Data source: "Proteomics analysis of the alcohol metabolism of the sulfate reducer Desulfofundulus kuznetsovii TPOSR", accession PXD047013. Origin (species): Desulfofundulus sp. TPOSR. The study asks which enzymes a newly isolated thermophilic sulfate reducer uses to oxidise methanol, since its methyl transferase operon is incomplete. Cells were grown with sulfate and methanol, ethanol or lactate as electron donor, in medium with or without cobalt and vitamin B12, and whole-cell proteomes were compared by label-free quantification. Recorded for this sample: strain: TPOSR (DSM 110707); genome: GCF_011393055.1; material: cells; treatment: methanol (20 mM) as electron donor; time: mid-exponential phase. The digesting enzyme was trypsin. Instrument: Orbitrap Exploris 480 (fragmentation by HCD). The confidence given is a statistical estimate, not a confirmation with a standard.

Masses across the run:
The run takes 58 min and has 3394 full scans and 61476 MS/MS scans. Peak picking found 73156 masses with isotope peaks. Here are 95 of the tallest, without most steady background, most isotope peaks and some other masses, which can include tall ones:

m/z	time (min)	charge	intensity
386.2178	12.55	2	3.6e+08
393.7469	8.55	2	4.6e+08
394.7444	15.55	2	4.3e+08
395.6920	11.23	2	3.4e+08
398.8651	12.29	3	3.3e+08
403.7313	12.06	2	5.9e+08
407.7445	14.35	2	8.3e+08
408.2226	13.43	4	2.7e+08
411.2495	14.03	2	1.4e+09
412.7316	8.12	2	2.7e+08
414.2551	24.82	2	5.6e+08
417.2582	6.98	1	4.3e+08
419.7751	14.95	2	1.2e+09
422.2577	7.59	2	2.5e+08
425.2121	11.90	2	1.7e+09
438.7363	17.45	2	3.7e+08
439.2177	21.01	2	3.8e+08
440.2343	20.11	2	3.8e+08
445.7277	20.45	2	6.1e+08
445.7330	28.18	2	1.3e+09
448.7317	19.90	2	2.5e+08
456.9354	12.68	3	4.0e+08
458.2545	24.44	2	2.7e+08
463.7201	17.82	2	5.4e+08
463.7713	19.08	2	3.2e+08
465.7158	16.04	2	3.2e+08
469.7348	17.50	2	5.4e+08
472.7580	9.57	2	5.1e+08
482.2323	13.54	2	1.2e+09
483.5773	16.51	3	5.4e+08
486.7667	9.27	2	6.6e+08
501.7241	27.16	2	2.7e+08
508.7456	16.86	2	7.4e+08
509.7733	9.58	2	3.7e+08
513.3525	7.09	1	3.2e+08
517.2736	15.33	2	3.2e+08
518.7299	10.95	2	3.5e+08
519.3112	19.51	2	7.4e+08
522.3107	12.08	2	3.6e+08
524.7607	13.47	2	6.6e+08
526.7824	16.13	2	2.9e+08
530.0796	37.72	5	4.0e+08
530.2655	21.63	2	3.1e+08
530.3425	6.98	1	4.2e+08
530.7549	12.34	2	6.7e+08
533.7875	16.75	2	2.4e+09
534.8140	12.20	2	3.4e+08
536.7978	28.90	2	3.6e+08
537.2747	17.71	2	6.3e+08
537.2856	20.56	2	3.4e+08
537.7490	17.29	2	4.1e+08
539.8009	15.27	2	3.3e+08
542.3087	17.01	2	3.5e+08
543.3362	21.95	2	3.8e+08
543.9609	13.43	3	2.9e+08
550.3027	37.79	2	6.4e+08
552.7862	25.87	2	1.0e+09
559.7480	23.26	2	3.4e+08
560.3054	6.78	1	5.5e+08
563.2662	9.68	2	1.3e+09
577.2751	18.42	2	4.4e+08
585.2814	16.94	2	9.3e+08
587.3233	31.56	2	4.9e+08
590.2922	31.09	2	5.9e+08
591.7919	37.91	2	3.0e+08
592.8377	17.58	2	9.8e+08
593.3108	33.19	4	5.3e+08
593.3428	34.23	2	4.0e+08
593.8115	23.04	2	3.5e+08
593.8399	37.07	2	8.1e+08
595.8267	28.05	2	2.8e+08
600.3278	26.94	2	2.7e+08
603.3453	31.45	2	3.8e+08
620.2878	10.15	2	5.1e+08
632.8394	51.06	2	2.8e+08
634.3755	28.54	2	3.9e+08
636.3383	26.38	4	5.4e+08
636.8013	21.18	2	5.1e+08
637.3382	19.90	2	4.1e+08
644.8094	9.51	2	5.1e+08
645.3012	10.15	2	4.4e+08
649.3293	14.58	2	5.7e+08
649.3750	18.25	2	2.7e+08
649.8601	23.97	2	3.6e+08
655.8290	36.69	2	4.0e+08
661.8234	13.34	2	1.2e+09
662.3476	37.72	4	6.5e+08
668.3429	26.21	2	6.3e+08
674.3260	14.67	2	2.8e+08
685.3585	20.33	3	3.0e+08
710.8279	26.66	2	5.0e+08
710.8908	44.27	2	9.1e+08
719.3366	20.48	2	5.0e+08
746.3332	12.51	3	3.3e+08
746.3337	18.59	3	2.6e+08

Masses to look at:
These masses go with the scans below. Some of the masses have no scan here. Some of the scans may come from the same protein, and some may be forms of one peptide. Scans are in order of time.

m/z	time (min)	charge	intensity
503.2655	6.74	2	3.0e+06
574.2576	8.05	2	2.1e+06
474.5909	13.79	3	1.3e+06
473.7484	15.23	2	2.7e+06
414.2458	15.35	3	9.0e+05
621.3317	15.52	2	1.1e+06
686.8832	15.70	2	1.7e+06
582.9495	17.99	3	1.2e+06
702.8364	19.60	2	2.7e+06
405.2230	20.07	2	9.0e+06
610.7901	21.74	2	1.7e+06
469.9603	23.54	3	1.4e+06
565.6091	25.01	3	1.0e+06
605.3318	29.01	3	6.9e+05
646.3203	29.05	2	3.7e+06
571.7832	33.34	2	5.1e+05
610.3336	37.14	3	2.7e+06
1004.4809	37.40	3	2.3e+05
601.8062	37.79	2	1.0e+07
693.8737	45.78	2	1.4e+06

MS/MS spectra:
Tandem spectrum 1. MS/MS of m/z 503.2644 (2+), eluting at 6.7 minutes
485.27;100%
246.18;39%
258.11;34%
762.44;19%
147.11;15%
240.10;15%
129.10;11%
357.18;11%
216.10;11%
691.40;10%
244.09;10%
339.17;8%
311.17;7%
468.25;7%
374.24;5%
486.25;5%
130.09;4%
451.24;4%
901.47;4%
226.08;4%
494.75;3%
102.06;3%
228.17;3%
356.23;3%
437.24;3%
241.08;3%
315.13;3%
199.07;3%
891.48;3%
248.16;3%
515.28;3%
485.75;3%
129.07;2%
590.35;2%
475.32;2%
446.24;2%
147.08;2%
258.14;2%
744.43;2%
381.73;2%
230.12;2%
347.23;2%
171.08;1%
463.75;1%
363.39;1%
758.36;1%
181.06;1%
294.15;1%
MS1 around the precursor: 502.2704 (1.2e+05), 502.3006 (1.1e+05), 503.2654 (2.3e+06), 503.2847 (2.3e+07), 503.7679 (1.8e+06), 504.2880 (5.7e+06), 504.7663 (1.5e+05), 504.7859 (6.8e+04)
Hits:
1) NEATDKVTK	90%
Peak assignments: imm. E 102.06, y1-H2O+ 129.10, y1-NH3+ 130.09, y1+ 147.11, a2+ 216.10, b2-H2O+ 226.08, b2+ 244.09, y2+ 248.16, b3+ 315.13, y3+ 347.23, y7++ 381.73, y8-H2O++ 437.24, y8++ 446.24, precursor-NH3++ 494.75, y5+ 590.35, y6+ 691.40, y7-H2O+ 744.43, y7+ 762.44, y8+ 891.48

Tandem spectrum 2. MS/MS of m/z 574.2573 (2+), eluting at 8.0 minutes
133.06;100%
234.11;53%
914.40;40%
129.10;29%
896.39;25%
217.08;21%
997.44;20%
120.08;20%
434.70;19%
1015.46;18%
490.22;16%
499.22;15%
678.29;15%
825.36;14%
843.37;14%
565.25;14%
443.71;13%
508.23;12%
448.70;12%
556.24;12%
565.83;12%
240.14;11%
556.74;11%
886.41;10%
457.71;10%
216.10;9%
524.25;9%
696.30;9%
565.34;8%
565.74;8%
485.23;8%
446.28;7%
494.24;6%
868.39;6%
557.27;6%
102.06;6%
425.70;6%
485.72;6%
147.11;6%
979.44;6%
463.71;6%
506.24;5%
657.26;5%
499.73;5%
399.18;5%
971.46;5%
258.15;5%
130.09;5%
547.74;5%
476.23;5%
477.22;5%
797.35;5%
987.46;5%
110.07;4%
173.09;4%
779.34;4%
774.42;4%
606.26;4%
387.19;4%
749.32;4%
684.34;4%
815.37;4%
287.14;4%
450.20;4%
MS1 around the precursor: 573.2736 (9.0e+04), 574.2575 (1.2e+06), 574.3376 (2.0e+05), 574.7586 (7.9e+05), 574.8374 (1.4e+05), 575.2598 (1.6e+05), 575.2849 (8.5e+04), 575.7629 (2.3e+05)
Hits:
1) EKEHGDFATN	99%
Peak assignments: a1+ 102.06, imm. H 110.07, imm. F 120.08, y1+ 133.06, int AT 173.09, y2-H2O+ 216.10, y2-NH3+ 217.08, y2+ 234.11, b2-H2O+ 240.14, b2+ 258.15, y3-H2O+ 287.14, b3+ 387.19, b8-H2O++ 448.70, b8++ 457.71, b9-H2O++ 499.22, b4-H2O+ 506.24, b9++ 508.23, b4+ 524.25, precursor-H2O++ 565.25, precursor-NH3++ 565.74, y6-H2O+ 606.26, b6-H2O+ 678.29, b6+ 696.30, a7+ 815.37, b7-H2O+ 825.36, b7+ 843.37, a8+ 886.41, b8-H2O+ 896.39, b8+ 914.40, a9+ 987.46, b9-H2O+ 997.44, b9+ 1015.46

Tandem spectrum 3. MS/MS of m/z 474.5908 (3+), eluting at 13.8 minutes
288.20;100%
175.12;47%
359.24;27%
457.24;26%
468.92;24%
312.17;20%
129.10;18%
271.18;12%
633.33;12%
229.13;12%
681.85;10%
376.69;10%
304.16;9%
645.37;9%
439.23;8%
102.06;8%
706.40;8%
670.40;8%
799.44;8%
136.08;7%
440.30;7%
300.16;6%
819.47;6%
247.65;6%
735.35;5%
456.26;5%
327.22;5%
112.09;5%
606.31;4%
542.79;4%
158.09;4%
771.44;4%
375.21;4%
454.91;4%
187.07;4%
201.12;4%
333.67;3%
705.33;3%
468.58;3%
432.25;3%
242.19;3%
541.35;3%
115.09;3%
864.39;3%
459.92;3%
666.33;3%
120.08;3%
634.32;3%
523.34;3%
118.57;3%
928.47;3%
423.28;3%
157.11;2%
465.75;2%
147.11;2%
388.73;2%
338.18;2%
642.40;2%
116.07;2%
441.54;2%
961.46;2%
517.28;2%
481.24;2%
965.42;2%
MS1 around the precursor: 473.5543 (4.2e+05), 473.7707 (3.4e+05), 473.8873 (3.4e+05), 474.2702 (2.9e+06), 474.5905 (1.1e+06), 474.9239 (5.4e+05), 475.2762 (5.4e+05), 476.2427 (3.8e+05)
Hits:
1) RGLITEEERYR	99%
Peak assignments: imm. E 102.06, imm. R-NH3 112.09, imm. Y 136.08, y1-H2O+ 157.11, y1-NH3+ 158.09, y1+ 175.12, y3++ 247.65, b5++ 271.18, y4++ 312.17, b3+ 327.22, y2+ 338.18, y5++ 376.69, b4-NH3+ 423.28, b4+ 440.30, precursor-H2O+++ 468.58, precursor-NH3+++ 468.92, b5-H2O+ 523.34, b5+ 541.35, b9++ 542.79, y4-NH3+ 606.31, y10++ 633.33, a6+ 642.40, b6+ 670.40, y5-NH3+ 735.35, a7+ 771.44, b7+ 799.44, y6-NH3+ 864.39

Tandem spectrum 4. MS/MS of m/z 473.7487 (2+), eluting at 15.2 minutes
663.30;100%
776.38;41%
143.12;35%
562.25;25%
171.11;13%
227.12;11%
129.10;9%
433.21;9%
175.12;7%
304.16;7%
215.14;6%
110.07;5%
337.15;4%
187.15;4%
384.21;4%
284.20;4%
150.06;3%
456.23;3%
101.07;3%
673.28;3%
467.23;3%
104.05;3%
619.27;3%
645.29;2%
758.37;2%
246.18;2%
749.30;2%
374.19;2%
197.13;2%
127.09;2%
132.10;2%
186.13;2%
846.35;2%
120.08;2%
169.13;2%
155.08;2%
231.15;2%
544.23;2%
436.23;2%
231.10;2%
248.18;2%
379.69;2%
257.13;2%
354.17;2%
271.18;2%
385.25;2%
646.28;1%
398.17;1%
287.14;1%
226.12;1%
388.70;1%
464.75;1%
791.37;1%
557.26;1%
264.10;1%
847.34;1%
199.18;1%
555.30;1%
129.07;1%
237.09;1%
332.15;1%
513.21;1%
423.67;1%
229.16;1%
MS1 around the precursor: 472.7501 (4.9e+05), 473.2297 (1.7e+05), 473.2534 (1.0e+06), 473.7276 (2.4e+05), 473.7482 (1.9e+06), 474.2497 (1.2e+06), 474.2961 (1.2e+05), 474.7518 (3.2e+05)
Hits:
1) GLITEEER	99%
Peak assignments: a2+ 143.12, b2+ 171.11, y1+ 175.12, int IT-CO 187.15, int IT-H2O 197.13, int IT 215.14, int TE 231.10, b3+ 284.20, y2-NH3+ 287.14, y2+ 304.16, y5++ 332.15, y6-H2O++ 379.69, b4+ 385.25, y6++ 388.70, y3+ 433.21, precursor-H2O++ 464.75, y4-H2O+ 544.23, y4+ 562.25, y5-H2O+ 645.29, y5-NH3+ 646.28, y5+ 663.30, y6-H2O+ 758.37, y6+ 776.38

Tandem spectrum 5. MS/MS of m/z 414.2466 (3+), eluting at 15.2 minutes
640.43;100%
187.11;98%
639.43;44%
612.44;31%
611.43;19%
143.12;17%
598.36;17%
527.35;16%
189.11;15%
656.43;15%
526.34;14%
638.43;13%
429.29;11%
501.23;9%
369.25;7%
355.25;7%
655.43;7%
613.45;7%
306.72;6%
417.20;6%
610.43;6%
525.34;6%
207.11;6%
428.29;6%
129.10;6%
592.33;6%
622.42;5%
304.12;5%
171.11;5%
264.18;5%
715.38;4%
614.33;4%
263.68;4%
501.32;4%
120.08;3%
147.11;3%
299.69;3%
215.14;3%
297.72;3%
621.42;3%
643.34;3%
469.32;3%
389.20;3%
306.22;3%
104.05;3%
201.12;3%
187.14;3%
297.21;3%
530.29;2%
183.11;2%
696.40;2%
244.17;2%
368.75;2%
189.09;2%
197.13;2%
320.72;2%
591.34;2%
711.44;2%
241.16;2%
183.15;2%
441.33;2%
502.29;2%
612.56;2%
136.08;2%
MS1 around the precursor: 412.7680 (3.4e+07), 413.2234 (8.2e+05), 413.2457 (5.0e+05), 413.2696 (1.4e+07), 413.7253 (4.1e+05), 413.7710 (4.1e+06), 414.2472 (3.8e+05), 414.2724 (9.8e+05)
Hits:
1) TSDIIIPPEKK	55%
2) none of these	45%
Peak assignments: y1-H2O+ 129.10, y1+ 147.11, b2+ 189.09, y5++ 299.69, b3+ 304.12, a4+ 389.20, b4+ 417.20, a5+ 502.29, b5+ 530.29, y5+ 598.36, y6+ 711.44

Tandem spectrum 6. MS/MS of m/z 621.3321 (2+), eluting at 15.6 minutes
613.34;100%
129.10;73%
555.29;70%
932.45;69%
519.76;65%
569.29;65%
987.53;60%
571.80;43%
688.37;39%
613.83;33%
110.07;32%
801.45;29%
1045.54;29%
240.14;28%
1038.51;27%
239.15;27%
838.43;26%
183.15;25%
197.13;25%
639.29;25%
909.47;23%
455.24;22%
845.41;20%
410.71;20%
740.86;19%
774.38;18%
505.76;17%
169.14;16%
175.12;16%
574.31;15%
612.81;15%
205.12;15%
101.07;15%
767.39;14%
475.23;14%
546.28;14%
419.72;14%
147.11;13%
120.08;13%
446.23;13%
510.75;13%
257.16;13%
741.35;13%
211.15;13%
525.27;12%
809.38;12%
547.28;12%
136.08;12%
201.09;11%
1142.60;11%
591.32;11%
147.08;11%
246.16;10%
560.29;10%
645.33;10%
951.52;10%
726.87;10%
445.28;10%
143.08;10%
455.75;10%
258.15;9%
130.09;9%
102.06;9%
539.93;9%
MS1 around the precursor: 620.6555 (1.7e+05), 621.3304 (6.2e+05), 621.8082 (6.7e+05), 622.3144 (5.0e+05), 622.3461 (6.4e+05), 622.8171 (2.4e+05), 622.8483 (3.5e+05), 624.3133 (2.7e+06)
Hits:
1) VPLSAEAQAEAR	99%
Peak assignments: imm. Q 101.07, imm. E 102.06, a2+ 169.14, y1+ 175.12, b2+ 197.13, y2+ 246.16, y4+ 446.23, y11++ 571.80, precursor-NH3++ 612.81, y6+ 645.33, y7+ 774.38, y8+ 845.41, y9+ 932.45, y10+ 1045.54, y11+ 1142.60

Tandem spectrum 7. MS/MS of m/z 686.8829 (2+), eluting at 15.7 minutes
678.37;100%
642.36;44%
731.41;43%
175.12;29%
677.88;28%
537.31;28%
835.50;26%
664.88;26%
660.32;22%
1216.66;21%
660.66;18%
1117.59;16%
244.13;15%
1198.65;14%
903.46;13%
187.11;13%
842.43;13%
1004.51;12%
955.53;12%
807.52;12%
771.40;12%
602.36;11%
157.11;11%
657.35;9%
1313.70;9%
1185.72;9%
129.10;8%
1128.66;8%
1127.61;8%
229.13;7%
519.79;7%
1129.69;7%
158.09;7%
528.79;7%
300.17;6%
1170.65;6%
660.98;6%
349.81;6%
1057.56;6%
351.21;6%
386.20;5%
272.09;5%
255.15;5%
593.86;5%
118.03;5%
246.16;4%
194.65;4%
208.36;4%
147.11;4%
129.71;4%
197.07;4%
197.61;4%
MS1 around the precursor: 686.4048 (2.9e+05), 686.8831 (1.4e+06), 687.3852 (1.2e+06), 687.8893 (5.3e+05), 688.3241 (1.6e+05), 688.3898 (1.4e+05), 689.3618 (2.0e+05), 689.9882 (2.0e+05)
Hits:
1) RVITGDEALTAAR	99%
Peak assignments: y1-H2O+ 157.11, y1-NH3+ 158.09, y1+ 175.12, y2-NH3+ 229.13, int TAA 244.13, y2+ 246.16, y3-NH3+ 300.17, b7++ 386.20, b10-H2O++ 519.79, b10++ 528.79, y6+ 602.36, b6+ 642.36, precursor-H2O++ 677.88, precursor-NH3++ 678.37, y7+ 731.41, b7+ 771.40, b8+ 842.43, y9+ 903.46, b9+ 955.53, y10+ 1004.51, y11+ 1117.59, b11+ 1127.61, b12+ 1198.65, y12+ 1216.66

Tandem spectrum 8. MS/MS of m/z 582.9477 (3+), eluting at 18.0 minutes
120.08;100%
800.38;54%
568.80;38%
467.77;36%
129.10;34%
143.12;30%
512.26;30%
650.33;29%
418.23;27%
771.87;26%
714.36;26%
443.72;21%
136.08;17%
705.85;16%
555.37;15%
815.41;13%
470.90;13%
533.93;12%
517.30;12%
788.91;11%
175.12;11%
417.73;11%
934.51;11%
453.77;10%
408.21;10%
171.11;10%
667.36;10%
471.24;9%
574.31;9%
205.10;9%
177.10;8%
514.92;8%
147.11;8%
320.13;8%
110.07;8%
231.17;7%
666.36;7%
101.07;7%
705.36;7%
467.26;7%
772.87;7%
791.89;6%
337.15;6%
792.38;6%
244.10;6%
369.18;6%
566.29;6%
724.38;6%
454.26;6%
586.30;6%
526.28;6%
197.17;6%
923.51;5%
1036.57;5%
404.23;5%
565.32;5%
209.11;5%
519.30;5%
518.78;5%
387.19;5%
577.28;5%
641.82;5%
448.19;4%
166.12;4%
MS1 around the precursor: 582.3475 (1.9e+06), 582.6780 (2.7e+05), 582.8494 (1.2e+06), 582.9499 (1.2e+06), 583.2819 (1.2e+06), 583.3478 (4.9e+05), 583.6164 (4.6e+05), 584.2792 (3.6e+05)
Hits:
1) FGDQYLHAPED(+14.02)ERR	50%
2) FGDQYLHAPEDE(+14.02)RR	15%
3) FGDQYLHAPE(+14.02)DERR	15%
4) FGDQYLHAPEDER(+14.02)R	10%
Too few site-determining ions to place the modification firmly.
Peak assignments for the first candidate: imm. Q 101.07, imm. H 110.07, imm. F 120.08, imm. Y 136.08, y2++ 166.12, y1+ 175.12, a2+ 177.10, b2+ 205.10, int HA 209.11, int DQ 244.10, b3+ 320.13, y6++ 408.21, y7++ 443.72, b4+ 448.19, y8++ 512.26, y12+++ 514.92, y13+++ 533.93, y9++ 568.80, y10++ 650.33, y11-H2O++ 705.36, y11-NH3++ 705.85, y11++ 714.36, y12++ 771.87, y13++ 800.38, y6+ 815.41

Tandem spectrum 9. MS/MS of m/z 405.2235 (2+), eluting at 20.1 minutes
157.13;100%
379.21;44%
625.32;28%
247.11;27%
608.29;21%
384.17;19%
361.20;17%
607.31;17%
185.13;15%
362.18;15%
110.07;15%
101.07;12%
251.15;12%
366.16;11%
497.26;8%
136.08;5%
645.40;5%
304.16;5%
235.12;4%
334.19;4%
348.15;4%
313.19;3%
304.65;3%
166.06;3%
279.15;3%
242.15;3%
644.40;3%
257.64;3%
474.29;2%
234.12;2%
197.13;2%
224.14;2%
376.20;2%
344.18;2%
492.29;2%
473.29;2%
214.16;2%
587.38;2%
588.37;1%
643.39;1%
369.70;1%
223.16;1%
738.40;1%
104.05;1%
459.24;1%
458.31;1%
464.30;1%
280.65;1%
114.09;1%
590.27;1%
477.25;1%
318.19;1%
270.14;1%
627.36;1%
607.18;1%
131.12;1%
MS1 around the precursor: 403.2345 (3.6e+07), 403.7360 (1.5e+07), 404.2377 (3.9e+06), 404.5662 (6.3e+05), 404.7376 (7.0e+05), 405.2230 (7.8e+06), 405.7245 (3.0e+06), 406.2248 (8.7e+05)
Hits:
1) AIQIHPM	98%
Peak assignments: imm. Q 101.07, imm. M 104.05, imm. H 110.07, a2+ 157.13, b2+ 185.13, int IQ-CO 214.16, int IH-CO 223.16, int HP 235.12, int IQ 242.15, y2+ 247.11, int IH 251.15, y3-H2O+ 366.16, y6++ 369.70, int QIH 379.21, y3+ 384.17, int IQIH 492.29, y4+ 497.26, y5-NH3+ 608.29, y5+ 625.32, y6+ 738.40

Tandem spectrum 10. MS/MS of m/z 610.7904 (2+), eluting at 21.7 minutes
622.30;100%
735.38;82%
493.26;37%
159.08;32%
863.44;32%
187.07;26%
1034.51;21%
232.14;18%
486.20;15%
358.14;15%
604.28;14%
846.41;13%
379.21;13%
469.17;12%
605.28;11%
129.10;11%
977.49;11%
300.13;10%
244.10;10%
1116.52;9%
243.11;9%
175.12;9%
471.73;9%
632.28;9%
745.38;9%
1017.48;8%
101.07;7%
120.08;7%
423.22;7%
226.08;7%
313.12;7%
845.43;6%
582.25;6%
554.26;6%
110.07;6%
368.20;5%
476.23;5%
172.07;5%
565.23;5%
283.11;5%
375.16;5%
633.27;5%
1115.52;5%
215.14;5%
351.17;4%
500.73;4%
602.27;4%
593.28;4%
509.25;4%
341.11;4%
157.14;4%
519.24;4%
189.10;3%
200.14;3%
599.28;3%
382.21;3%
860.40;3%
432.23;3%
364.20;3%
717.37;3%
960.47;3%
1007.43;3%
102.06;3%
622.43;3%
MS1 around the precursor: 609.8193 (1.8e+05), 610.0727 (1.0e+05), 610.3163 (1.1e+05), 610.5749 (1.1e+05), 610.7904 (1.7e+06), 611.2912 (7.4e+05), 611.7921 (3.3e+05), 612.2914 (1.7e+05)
Hits:
1) DAGNQIENFGR	99%
Peak assignments: imm. Q 101.07, imm. E 102.06, imm. F 120.08, a2+ 159.08, int GN 172.07, y1+ 175.12, b2+ 187.07, b3-H2O+ 226.08, y2+ 232.14, int NQ 243.11, b3+ 244.10, int GNQ 300.13, b4-NH3+ 341.11, b4+ 358.14, y6++ 368.20, y3+ 379.21, y7-H2O++ 423.22, y7++ 432.23, b5-NH3+ 469.17, y4-NH3+ 476.23, b5+ 486.20, y4+ 493.26, y9-NH3++ 509.25, b6-NH3+ 582.25, b6+ 599.28, precursor-NH3++ 602.27, y5-H2O+ 604.28, y5-NH3+ 605.28, y5+ 622.30, y6-H2O+ 717.37, y6+ 735.38, y7-H2O+ 845.43, y7-NH3+ 846.41, y7+ 863.44, y8-NH3+ 960.47, y8+ 977.49, y9-NH3+ 1017.48, y9+ 1034.51

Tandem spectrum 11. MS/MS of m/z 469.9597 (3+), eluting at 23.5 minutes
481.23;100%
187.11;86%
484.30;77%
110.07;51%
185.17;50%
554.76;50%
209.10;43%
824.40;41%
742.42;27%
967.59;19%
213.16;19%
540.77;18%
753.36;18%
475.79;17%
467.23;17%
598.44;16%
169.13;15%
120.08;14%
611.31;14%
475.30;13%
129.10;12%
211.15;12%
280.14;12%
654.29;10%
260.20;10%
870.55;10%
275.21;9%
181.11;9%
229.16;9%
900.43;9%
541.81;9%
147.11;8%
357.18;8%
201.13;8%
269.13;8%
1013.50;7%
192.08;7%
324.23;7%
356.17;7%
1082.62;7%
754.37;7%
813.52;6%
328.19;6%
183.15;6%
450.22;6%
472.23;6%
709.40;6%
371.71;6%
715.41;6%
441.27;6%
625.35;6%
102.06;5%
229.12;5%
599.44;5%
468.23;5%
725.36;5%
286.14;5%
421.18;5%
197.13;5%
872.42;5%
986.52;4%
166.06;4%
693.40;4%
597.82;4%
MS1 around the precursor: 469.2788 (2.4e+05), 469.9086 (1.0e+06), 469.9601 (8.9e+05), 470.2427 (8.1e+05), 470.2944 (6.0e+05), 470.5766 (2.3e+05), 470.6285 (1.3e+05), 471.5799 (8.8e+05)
Hits:
1) IVIDPGNTPLIKK	99%
Peak assignments: y1-H2O+ 129.10, y1+ 147.11, a2+ 185.17, b2+ 213.16, int PGN 269.13, y2+ 275.21, int PLI 324.23, int VID 328.19, b4+ 441.27, y9-H2O++ 475.30, y9-NH3++ 475.79, y9++ 484.30, y10++ 541.81, y5+ 598.44, b7+ 709.40, y7+ 813.52, y8+ 870.55, y9+ 967.59, y10+ 1082.62

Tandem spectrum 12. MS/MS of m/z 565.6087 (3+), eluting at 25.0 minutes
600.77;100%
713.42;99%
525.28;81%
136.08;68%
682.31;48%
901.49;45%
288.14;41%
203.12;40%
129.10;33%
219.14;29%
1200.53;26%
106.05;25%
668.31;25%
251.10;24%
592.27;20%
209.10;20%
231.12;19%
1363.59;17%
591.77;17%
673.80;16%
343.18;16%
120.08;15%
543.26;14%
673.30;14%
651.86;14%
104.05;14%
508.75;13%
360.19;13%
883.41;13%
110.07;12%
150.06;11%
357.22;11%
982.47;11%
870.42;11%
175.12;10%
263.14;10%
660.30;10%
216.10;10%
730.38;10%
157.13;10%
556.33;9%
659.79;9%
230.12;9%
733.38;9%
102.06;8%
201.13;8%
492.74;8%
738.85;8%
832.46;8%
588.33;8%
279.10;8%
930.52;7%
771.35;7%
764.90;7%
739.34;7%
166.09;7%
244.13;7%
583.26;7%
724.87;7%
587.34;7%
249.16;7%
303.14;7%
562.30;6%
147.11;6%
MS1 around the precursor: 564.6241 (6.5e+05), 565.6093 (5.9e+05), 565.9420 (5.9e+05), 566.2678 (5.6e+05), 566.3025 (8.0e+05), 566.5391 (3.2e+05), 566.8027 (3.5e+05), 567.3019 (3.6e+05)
Hits:
1) AHKFGDDVNTDYIIS	99%
Peak assignments: y1+ 106.05, imm. H 110.07, imm. F 120.08, imm. Y 136.08, y2-H2O+ 201.13, b2+ 209.10, y2+ 219.14, b9++ 492.74, b10++ 543.26, b11-H2O++ 591.77, b11-NH3++ 592.27, b11++ 600.77, b12-H2O++ 673.30, b12-NH3++ 673.80, b12++ 682.31, b13++ 738.85, b7+ 771.35, b8+ 870.42, b11+ 1200.53, b12+ 1363.59

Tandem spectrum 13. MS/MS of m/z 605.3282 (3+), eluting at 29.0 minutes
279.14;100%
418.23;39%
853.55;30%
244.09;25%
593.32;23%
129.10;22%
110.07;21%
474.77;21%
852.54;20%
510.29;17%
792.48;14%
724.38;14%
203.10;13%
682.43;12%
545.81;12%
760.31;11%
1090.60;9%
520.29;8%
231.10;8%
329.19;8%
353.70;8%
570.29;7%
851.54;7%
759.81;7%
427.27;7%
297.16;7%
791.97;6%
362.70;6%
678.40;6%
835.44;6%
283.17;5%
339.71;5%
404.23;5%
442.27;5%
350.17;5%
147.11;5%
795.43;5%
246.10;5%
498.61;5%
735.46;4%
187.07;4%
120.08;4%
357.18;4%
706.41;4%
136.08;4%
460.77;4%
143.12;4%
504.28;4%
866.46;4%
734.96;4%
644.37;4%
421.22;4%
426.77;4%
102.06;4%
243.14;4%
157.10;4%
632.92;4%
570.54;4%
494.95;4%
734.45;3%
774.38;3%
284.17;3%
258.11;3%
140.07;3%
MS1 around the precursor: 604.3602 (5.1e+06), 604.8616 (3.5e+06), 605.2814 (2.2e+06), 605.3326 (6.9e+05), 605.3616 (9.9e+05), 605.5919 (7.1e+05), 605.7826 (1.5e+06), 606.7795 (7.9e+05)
Hits:
1) ERLGHIELAAPVSHVW	70%
2) none of these	30%
Peak assignments: a1+ 102.06, imm. H 110.07, b5++ 297.16, b6++ 353.70, y6++ 362.70, b7++ 418.23, int PVSH 421.22, b8++ 474.77, b9++ 510.29, int PVSHV 520.29, b10++ 545.81, b5+ 593.32, b6+ 706.41, y6+ 724.38, y7+ 795.43, b7+ 835.44, y8+ 866.46, b10+ 1090.60

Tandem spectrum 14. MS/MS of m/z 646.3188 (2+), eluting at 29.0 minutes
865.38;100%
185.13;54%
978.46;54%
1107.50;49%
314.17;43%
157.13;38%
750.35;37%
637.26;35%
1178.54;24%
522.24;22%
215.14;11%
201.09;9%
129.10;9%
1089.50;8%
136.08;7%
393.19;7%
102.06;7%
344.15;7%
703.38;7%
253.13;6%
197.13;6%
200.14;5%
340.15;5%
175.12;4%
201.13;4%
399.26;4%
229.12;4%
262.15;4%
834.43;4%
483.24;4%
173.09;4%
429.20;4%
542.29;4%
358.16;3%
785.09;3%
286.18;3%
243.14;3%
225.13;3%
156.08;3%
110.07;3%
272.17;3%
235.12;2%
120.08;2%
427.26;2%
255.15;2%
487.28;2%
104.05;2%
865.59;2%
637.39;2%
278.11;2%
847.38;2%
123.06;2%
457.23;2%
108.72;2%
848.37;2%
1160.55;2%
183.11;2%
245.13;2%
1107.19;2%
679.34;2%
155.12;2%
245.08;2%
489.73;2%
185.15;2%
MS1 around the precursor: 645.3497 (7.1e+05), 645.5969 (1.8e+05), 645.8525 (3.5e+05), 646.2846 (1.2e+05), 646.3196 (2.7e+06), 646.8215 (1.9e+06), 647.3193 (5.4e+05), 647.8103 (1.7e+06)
Hits:
1) LAEIDLDEMSR	99%
Peak assignments: imm. E 102.06, imm. M 104.05, a2+ 157.13, int AE-CO 173.09, y1+ 175.12, b2+ 185.13, int AE 201.09, int ID-CO 201.13, int EI-CO 215.14, int EI-H2O 225.13, int ID 229.12, int EI 243.14, int DE 245.08, y2-NH3+ 245.13, y2+ 262.15, a3+ 286.18, b3+ 314.17, int EID-H2O 340.15, int DLD 344.15, int EID 358.16, y3+ 393.19, a4+ 399.26, b4+ 427.26, int AEID 429.20, int IDLD 457.23, y8++ 489.73, y4+ 522.24, b5+ 542.29, y5+ 637.26, y6+ 750.35, y7+ 865.38, y8+ 978.46, y9-H2O+ 1089.50, y9+ 1107.50, y10+ 1178.54

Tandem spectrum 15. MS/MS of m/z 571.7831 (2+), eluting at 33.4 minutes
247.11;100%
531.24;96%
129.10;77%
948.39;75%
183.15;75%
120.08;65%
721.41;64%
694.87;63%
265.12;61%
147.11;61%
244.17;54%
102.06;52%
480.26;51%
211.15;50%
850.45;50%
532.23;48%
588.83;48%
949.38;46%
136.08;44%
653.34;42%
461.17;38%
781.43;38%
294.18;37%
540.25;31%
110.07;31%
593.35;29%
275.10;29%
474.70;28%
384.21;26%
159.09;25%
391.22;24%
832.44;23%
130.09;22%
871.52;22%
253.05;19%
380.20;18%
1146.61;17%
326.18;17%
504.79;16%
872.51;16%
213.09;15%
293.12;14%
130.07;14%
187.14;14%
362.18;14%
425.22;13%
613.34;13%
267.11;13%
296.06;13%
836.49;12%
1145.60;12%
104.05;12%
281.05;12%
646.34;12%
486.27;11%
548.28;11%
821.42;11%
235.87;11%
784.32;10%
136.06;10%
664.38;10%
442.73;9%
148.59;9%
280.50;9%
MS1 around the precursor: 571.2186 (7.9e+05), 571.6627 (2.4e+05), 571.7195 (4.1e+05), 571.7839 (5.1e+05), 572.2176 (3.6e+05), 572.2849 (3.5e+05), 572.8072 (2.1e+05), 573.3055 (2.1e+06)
Hits:
1) EYEGALWFK	99%
Peak assignments: a1+ 102.06, imm. F 120.08, y1-H2O+ 129.10, y1-NH3+ 130.09, imm. Y 136.08, y1+ 147.11, imm. W 159.09, a2+ 265.12, b2-H2O+ 275.10, b2+ 293.12, y2+ 294.18, b4-H2O+ 461.17, y3+ 480.26, y4+ 593.35, y5+ 664.38, y6+ 721.41, y7-H2O+ 832.44, y7+ 850.45

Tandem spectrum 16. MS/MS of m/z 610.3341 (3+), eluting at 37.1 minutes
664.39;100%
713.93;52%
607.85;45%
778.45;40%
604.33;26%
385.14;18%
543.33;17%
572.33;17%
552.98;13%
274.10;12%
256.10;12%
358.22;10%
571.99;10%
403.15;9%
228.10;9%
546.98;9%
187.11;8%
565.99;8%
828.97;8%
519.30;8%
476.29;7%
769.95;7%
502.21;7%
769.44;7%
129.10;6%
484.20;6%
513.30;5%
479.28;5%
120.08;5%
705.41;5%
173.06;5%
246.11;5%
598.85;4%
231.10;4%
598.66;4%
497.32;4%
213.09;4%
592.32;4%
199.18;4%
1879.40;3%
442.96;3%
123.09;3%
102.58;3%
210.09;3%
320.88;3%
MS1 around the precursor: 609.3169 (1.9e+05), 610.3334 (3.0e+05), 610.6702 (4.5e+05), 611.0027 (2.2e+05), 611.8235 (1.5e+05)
Hits:
1) DGTEVIEKLEDRLVGR	99%
Peak assignments: b2+ 173.06, int TE 231.10, a3+ 246.11, b3-H2O+ 256.10, b3+ 274.10, y6++ 358.22, b4-H2O+ 385.14, b4+ 403.15, y8++ 479.28, b5-H2O+ 484.20, b5+ 502.21, y13+++ 519.30, y9++ 543.33, y14+++ 552.98, y15+++ 571.99, y15+++ M+1 572.33, y10-H2O++ 598.85, precursor-H2O+++ 604.33, y10++ 607.85, y11++ 664.39, y12-NH3++ 705.41, y12++ 713.93, y13-H2O++ 769.44, y13++ 778.45, y14++ 828.97

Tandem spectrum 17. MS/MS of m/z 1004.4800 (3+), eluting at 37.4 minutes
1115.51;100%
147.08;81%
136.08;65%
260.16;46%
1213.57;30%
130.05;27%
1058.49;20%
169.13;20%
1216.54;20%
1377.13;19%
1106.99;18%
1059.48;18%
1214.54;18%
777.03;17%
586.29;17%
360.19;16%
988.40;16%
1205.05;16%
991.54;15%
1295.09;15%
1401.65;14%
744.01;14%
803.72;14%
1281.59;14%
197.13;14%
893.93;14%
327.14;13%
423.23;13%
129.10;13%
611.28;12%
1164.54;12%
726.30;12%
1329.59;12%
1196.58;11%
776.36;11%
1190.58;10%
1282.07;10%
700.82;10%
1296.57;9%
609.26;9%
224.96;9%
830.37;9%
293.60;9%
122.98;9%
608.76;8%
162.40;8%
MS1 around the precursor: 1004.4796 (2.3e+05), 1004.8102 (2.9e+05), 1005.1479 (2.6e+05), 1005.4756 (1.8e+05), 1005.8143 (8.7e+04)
Hits:
1) SADSHLDFDLDLAKEQSNENPVYYIQ	90%
Peak assignments: y1-NH3+ 130.05, imm. Y 136.08, y1+ 147.08, int PV-CO 169.13, int PV 197.13, y2+ 260.16, int YY 327.14, int PVY 360.19, y3+ 423.23, y4+ 586.29, b11++ 608.76, b11++ M+1 609.26, b6+ 611.28, b13++ 700.82, b7+ 726.30, b9+ 988.40, b19++ 1058.49, b20-NH3++ 1106.99, b20++ 1115.51, b22-NH3++ 1205.05, b22++ 1213.57, b11+ 1216.54, b23++ 1295.09, b12+ 1329.59

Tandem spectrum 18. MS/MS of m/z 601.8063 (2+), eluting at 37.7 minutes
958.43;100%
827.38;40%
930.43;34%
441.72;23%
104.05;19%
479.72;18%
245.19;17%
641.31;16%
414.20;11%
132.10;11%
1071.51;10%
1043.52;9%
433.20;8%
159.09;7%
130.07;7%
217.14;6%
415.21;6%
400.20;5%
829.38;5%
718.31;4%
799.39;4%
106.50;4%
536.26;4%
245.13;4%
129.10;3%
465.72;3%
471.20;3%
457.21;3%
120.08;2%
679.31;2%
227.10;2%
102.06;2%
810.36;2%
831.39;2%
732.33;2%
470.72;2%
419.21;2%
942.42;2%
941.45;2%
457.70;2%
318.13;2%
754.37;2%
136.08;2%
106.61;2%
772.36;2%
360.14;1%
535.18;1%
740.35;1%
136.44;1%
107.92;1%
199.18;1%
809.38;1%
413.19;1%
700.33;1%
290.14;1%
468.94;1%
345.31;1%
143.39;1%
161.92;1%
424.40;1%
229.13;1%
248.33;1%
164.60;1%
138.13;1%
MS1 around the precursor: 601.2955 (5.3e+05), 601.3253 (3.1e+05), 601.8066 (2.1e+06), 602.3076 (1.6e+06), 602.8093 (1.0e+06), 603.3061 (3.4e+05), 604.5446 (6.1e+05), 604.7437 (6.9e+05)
Hits:
1) SGNRPEWMIL	99%
Peak assignments: imm. E 102.06, imm. M 104.05, y1+ 132.10, imm. W 159.09, int MI-CO 217.14, int PE 227.10, int MI 245.13, y2+ 245.19, int WM-CO 290.14, int WM 318.13, b7++ 414.20, b4+ 415.21, b8-H2O++ 470.72, b8-NH3++ 471.20, b8++ 479.72, b9++ 536.26, b6+ 641.31, a7+ 799.39, b7-H2O+ 809.38, b7-NH3+ 810.36, b7+ 827.38, a8+ 930.43, b8+ 958.43, a9+ 1043.52, b9+ 1071.51

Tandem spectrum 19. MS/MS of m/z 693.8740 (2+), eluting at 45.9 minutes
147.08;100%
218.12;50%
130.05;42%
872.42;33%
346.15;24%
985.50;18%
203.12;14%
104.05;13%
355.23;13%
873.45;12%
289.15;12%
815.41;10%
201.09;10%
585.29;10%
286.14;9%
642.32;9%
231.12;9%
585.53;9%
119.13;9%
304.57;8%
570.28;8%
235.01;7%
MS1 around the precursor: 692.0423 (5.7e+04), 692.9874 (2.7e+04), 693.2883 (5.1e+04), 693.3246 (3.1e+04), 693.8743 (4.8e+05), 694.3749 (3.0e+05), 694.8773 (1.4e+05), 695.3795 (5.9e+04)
Hits:
1) MVDIGEAVGIIAAQ	99%
Peak assignments: imm. M 104.05, y1-NH3+ 130.05, y1+ 147.08, y2-NH3+ 201.09, a2+ 203.12, y2+ 218.12, b2+ 231.12, int DIG 286.14, y3+ 289.15, b3+ 346.15, int GIIA 355.23, b8+ 815.41, b9+ 872.42, b10+ 985.50

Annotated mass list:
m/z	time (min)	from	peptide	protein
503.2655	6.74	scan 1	NEATDKVTK	rpoC
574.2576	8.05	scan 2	EKEHGDFATN	argS
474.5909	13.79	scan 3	RGLITEEERYR	rpoC
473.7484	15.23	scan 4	GLITEEER	rpoC
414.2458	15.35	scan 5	TSDIIIPPEKK (uncertain)	rpoC, if the peptide is right
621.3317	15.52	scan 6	VPLSAEAQAEAR	rpoC
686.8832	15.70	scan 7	RVITGDEALTAAR	argS
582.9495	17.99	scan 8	FGDQYLHAPED(+14.02)ERR (site uncertain)	argS
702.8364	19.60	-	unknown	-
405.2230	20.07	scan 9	AIQIHPM	rpoC
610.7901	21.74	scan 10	DAGNQIENFGR	argS
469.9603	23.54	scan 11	IVIDPGNTPLIKK	rpoC
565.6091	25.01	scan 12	AHKFGDDVNTDYIIS	leuD
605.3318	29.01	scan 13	ERLGHIELAAPVSHVW (uncertain)	rpoC, if the peptide is right
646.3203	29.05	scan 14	LAEIDLDEMSR	rpoC
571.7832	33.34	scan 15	EYEGALWFK	argS
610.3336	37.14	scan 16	DGTEVIEKLEDRLVGR	rpoC
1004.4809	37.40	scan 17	SADSHLDFDLDLAKEQSNENPVYYIQ	argS
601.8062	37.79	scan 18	SGNRPEWMIL	rpoC
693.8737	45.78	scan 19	MVDIGEAVGIIAAQ	rpoC

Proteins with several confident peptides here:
- Scans 1, 3, 4, 6, 9, 11, 14, 16, 18 and 19: 10 peptides of DNA-directed RNA polymerase subunit beta' (rpoC, A0A1M6LZ86, Desulfofundulus thermosubterraneus). These scans cover residues 135-147, 179-189, 219-228, 435-441, 459-470, 645-655, 662-670, 787-802 and 868-881 of its 1169 residues. Scans 5 and 13 may belong here too.
- Scans 2, 7, 8, 10, 15 and 17: 6 peptides of Arginine--tRNA ligase (argS, A0A1M6KBN1, Desulfofundulus thermosubterraneus). These scans cover residues 44-53, 175-185, 222-235, 291-299, 417-442 and 520-532 of its 558 residues.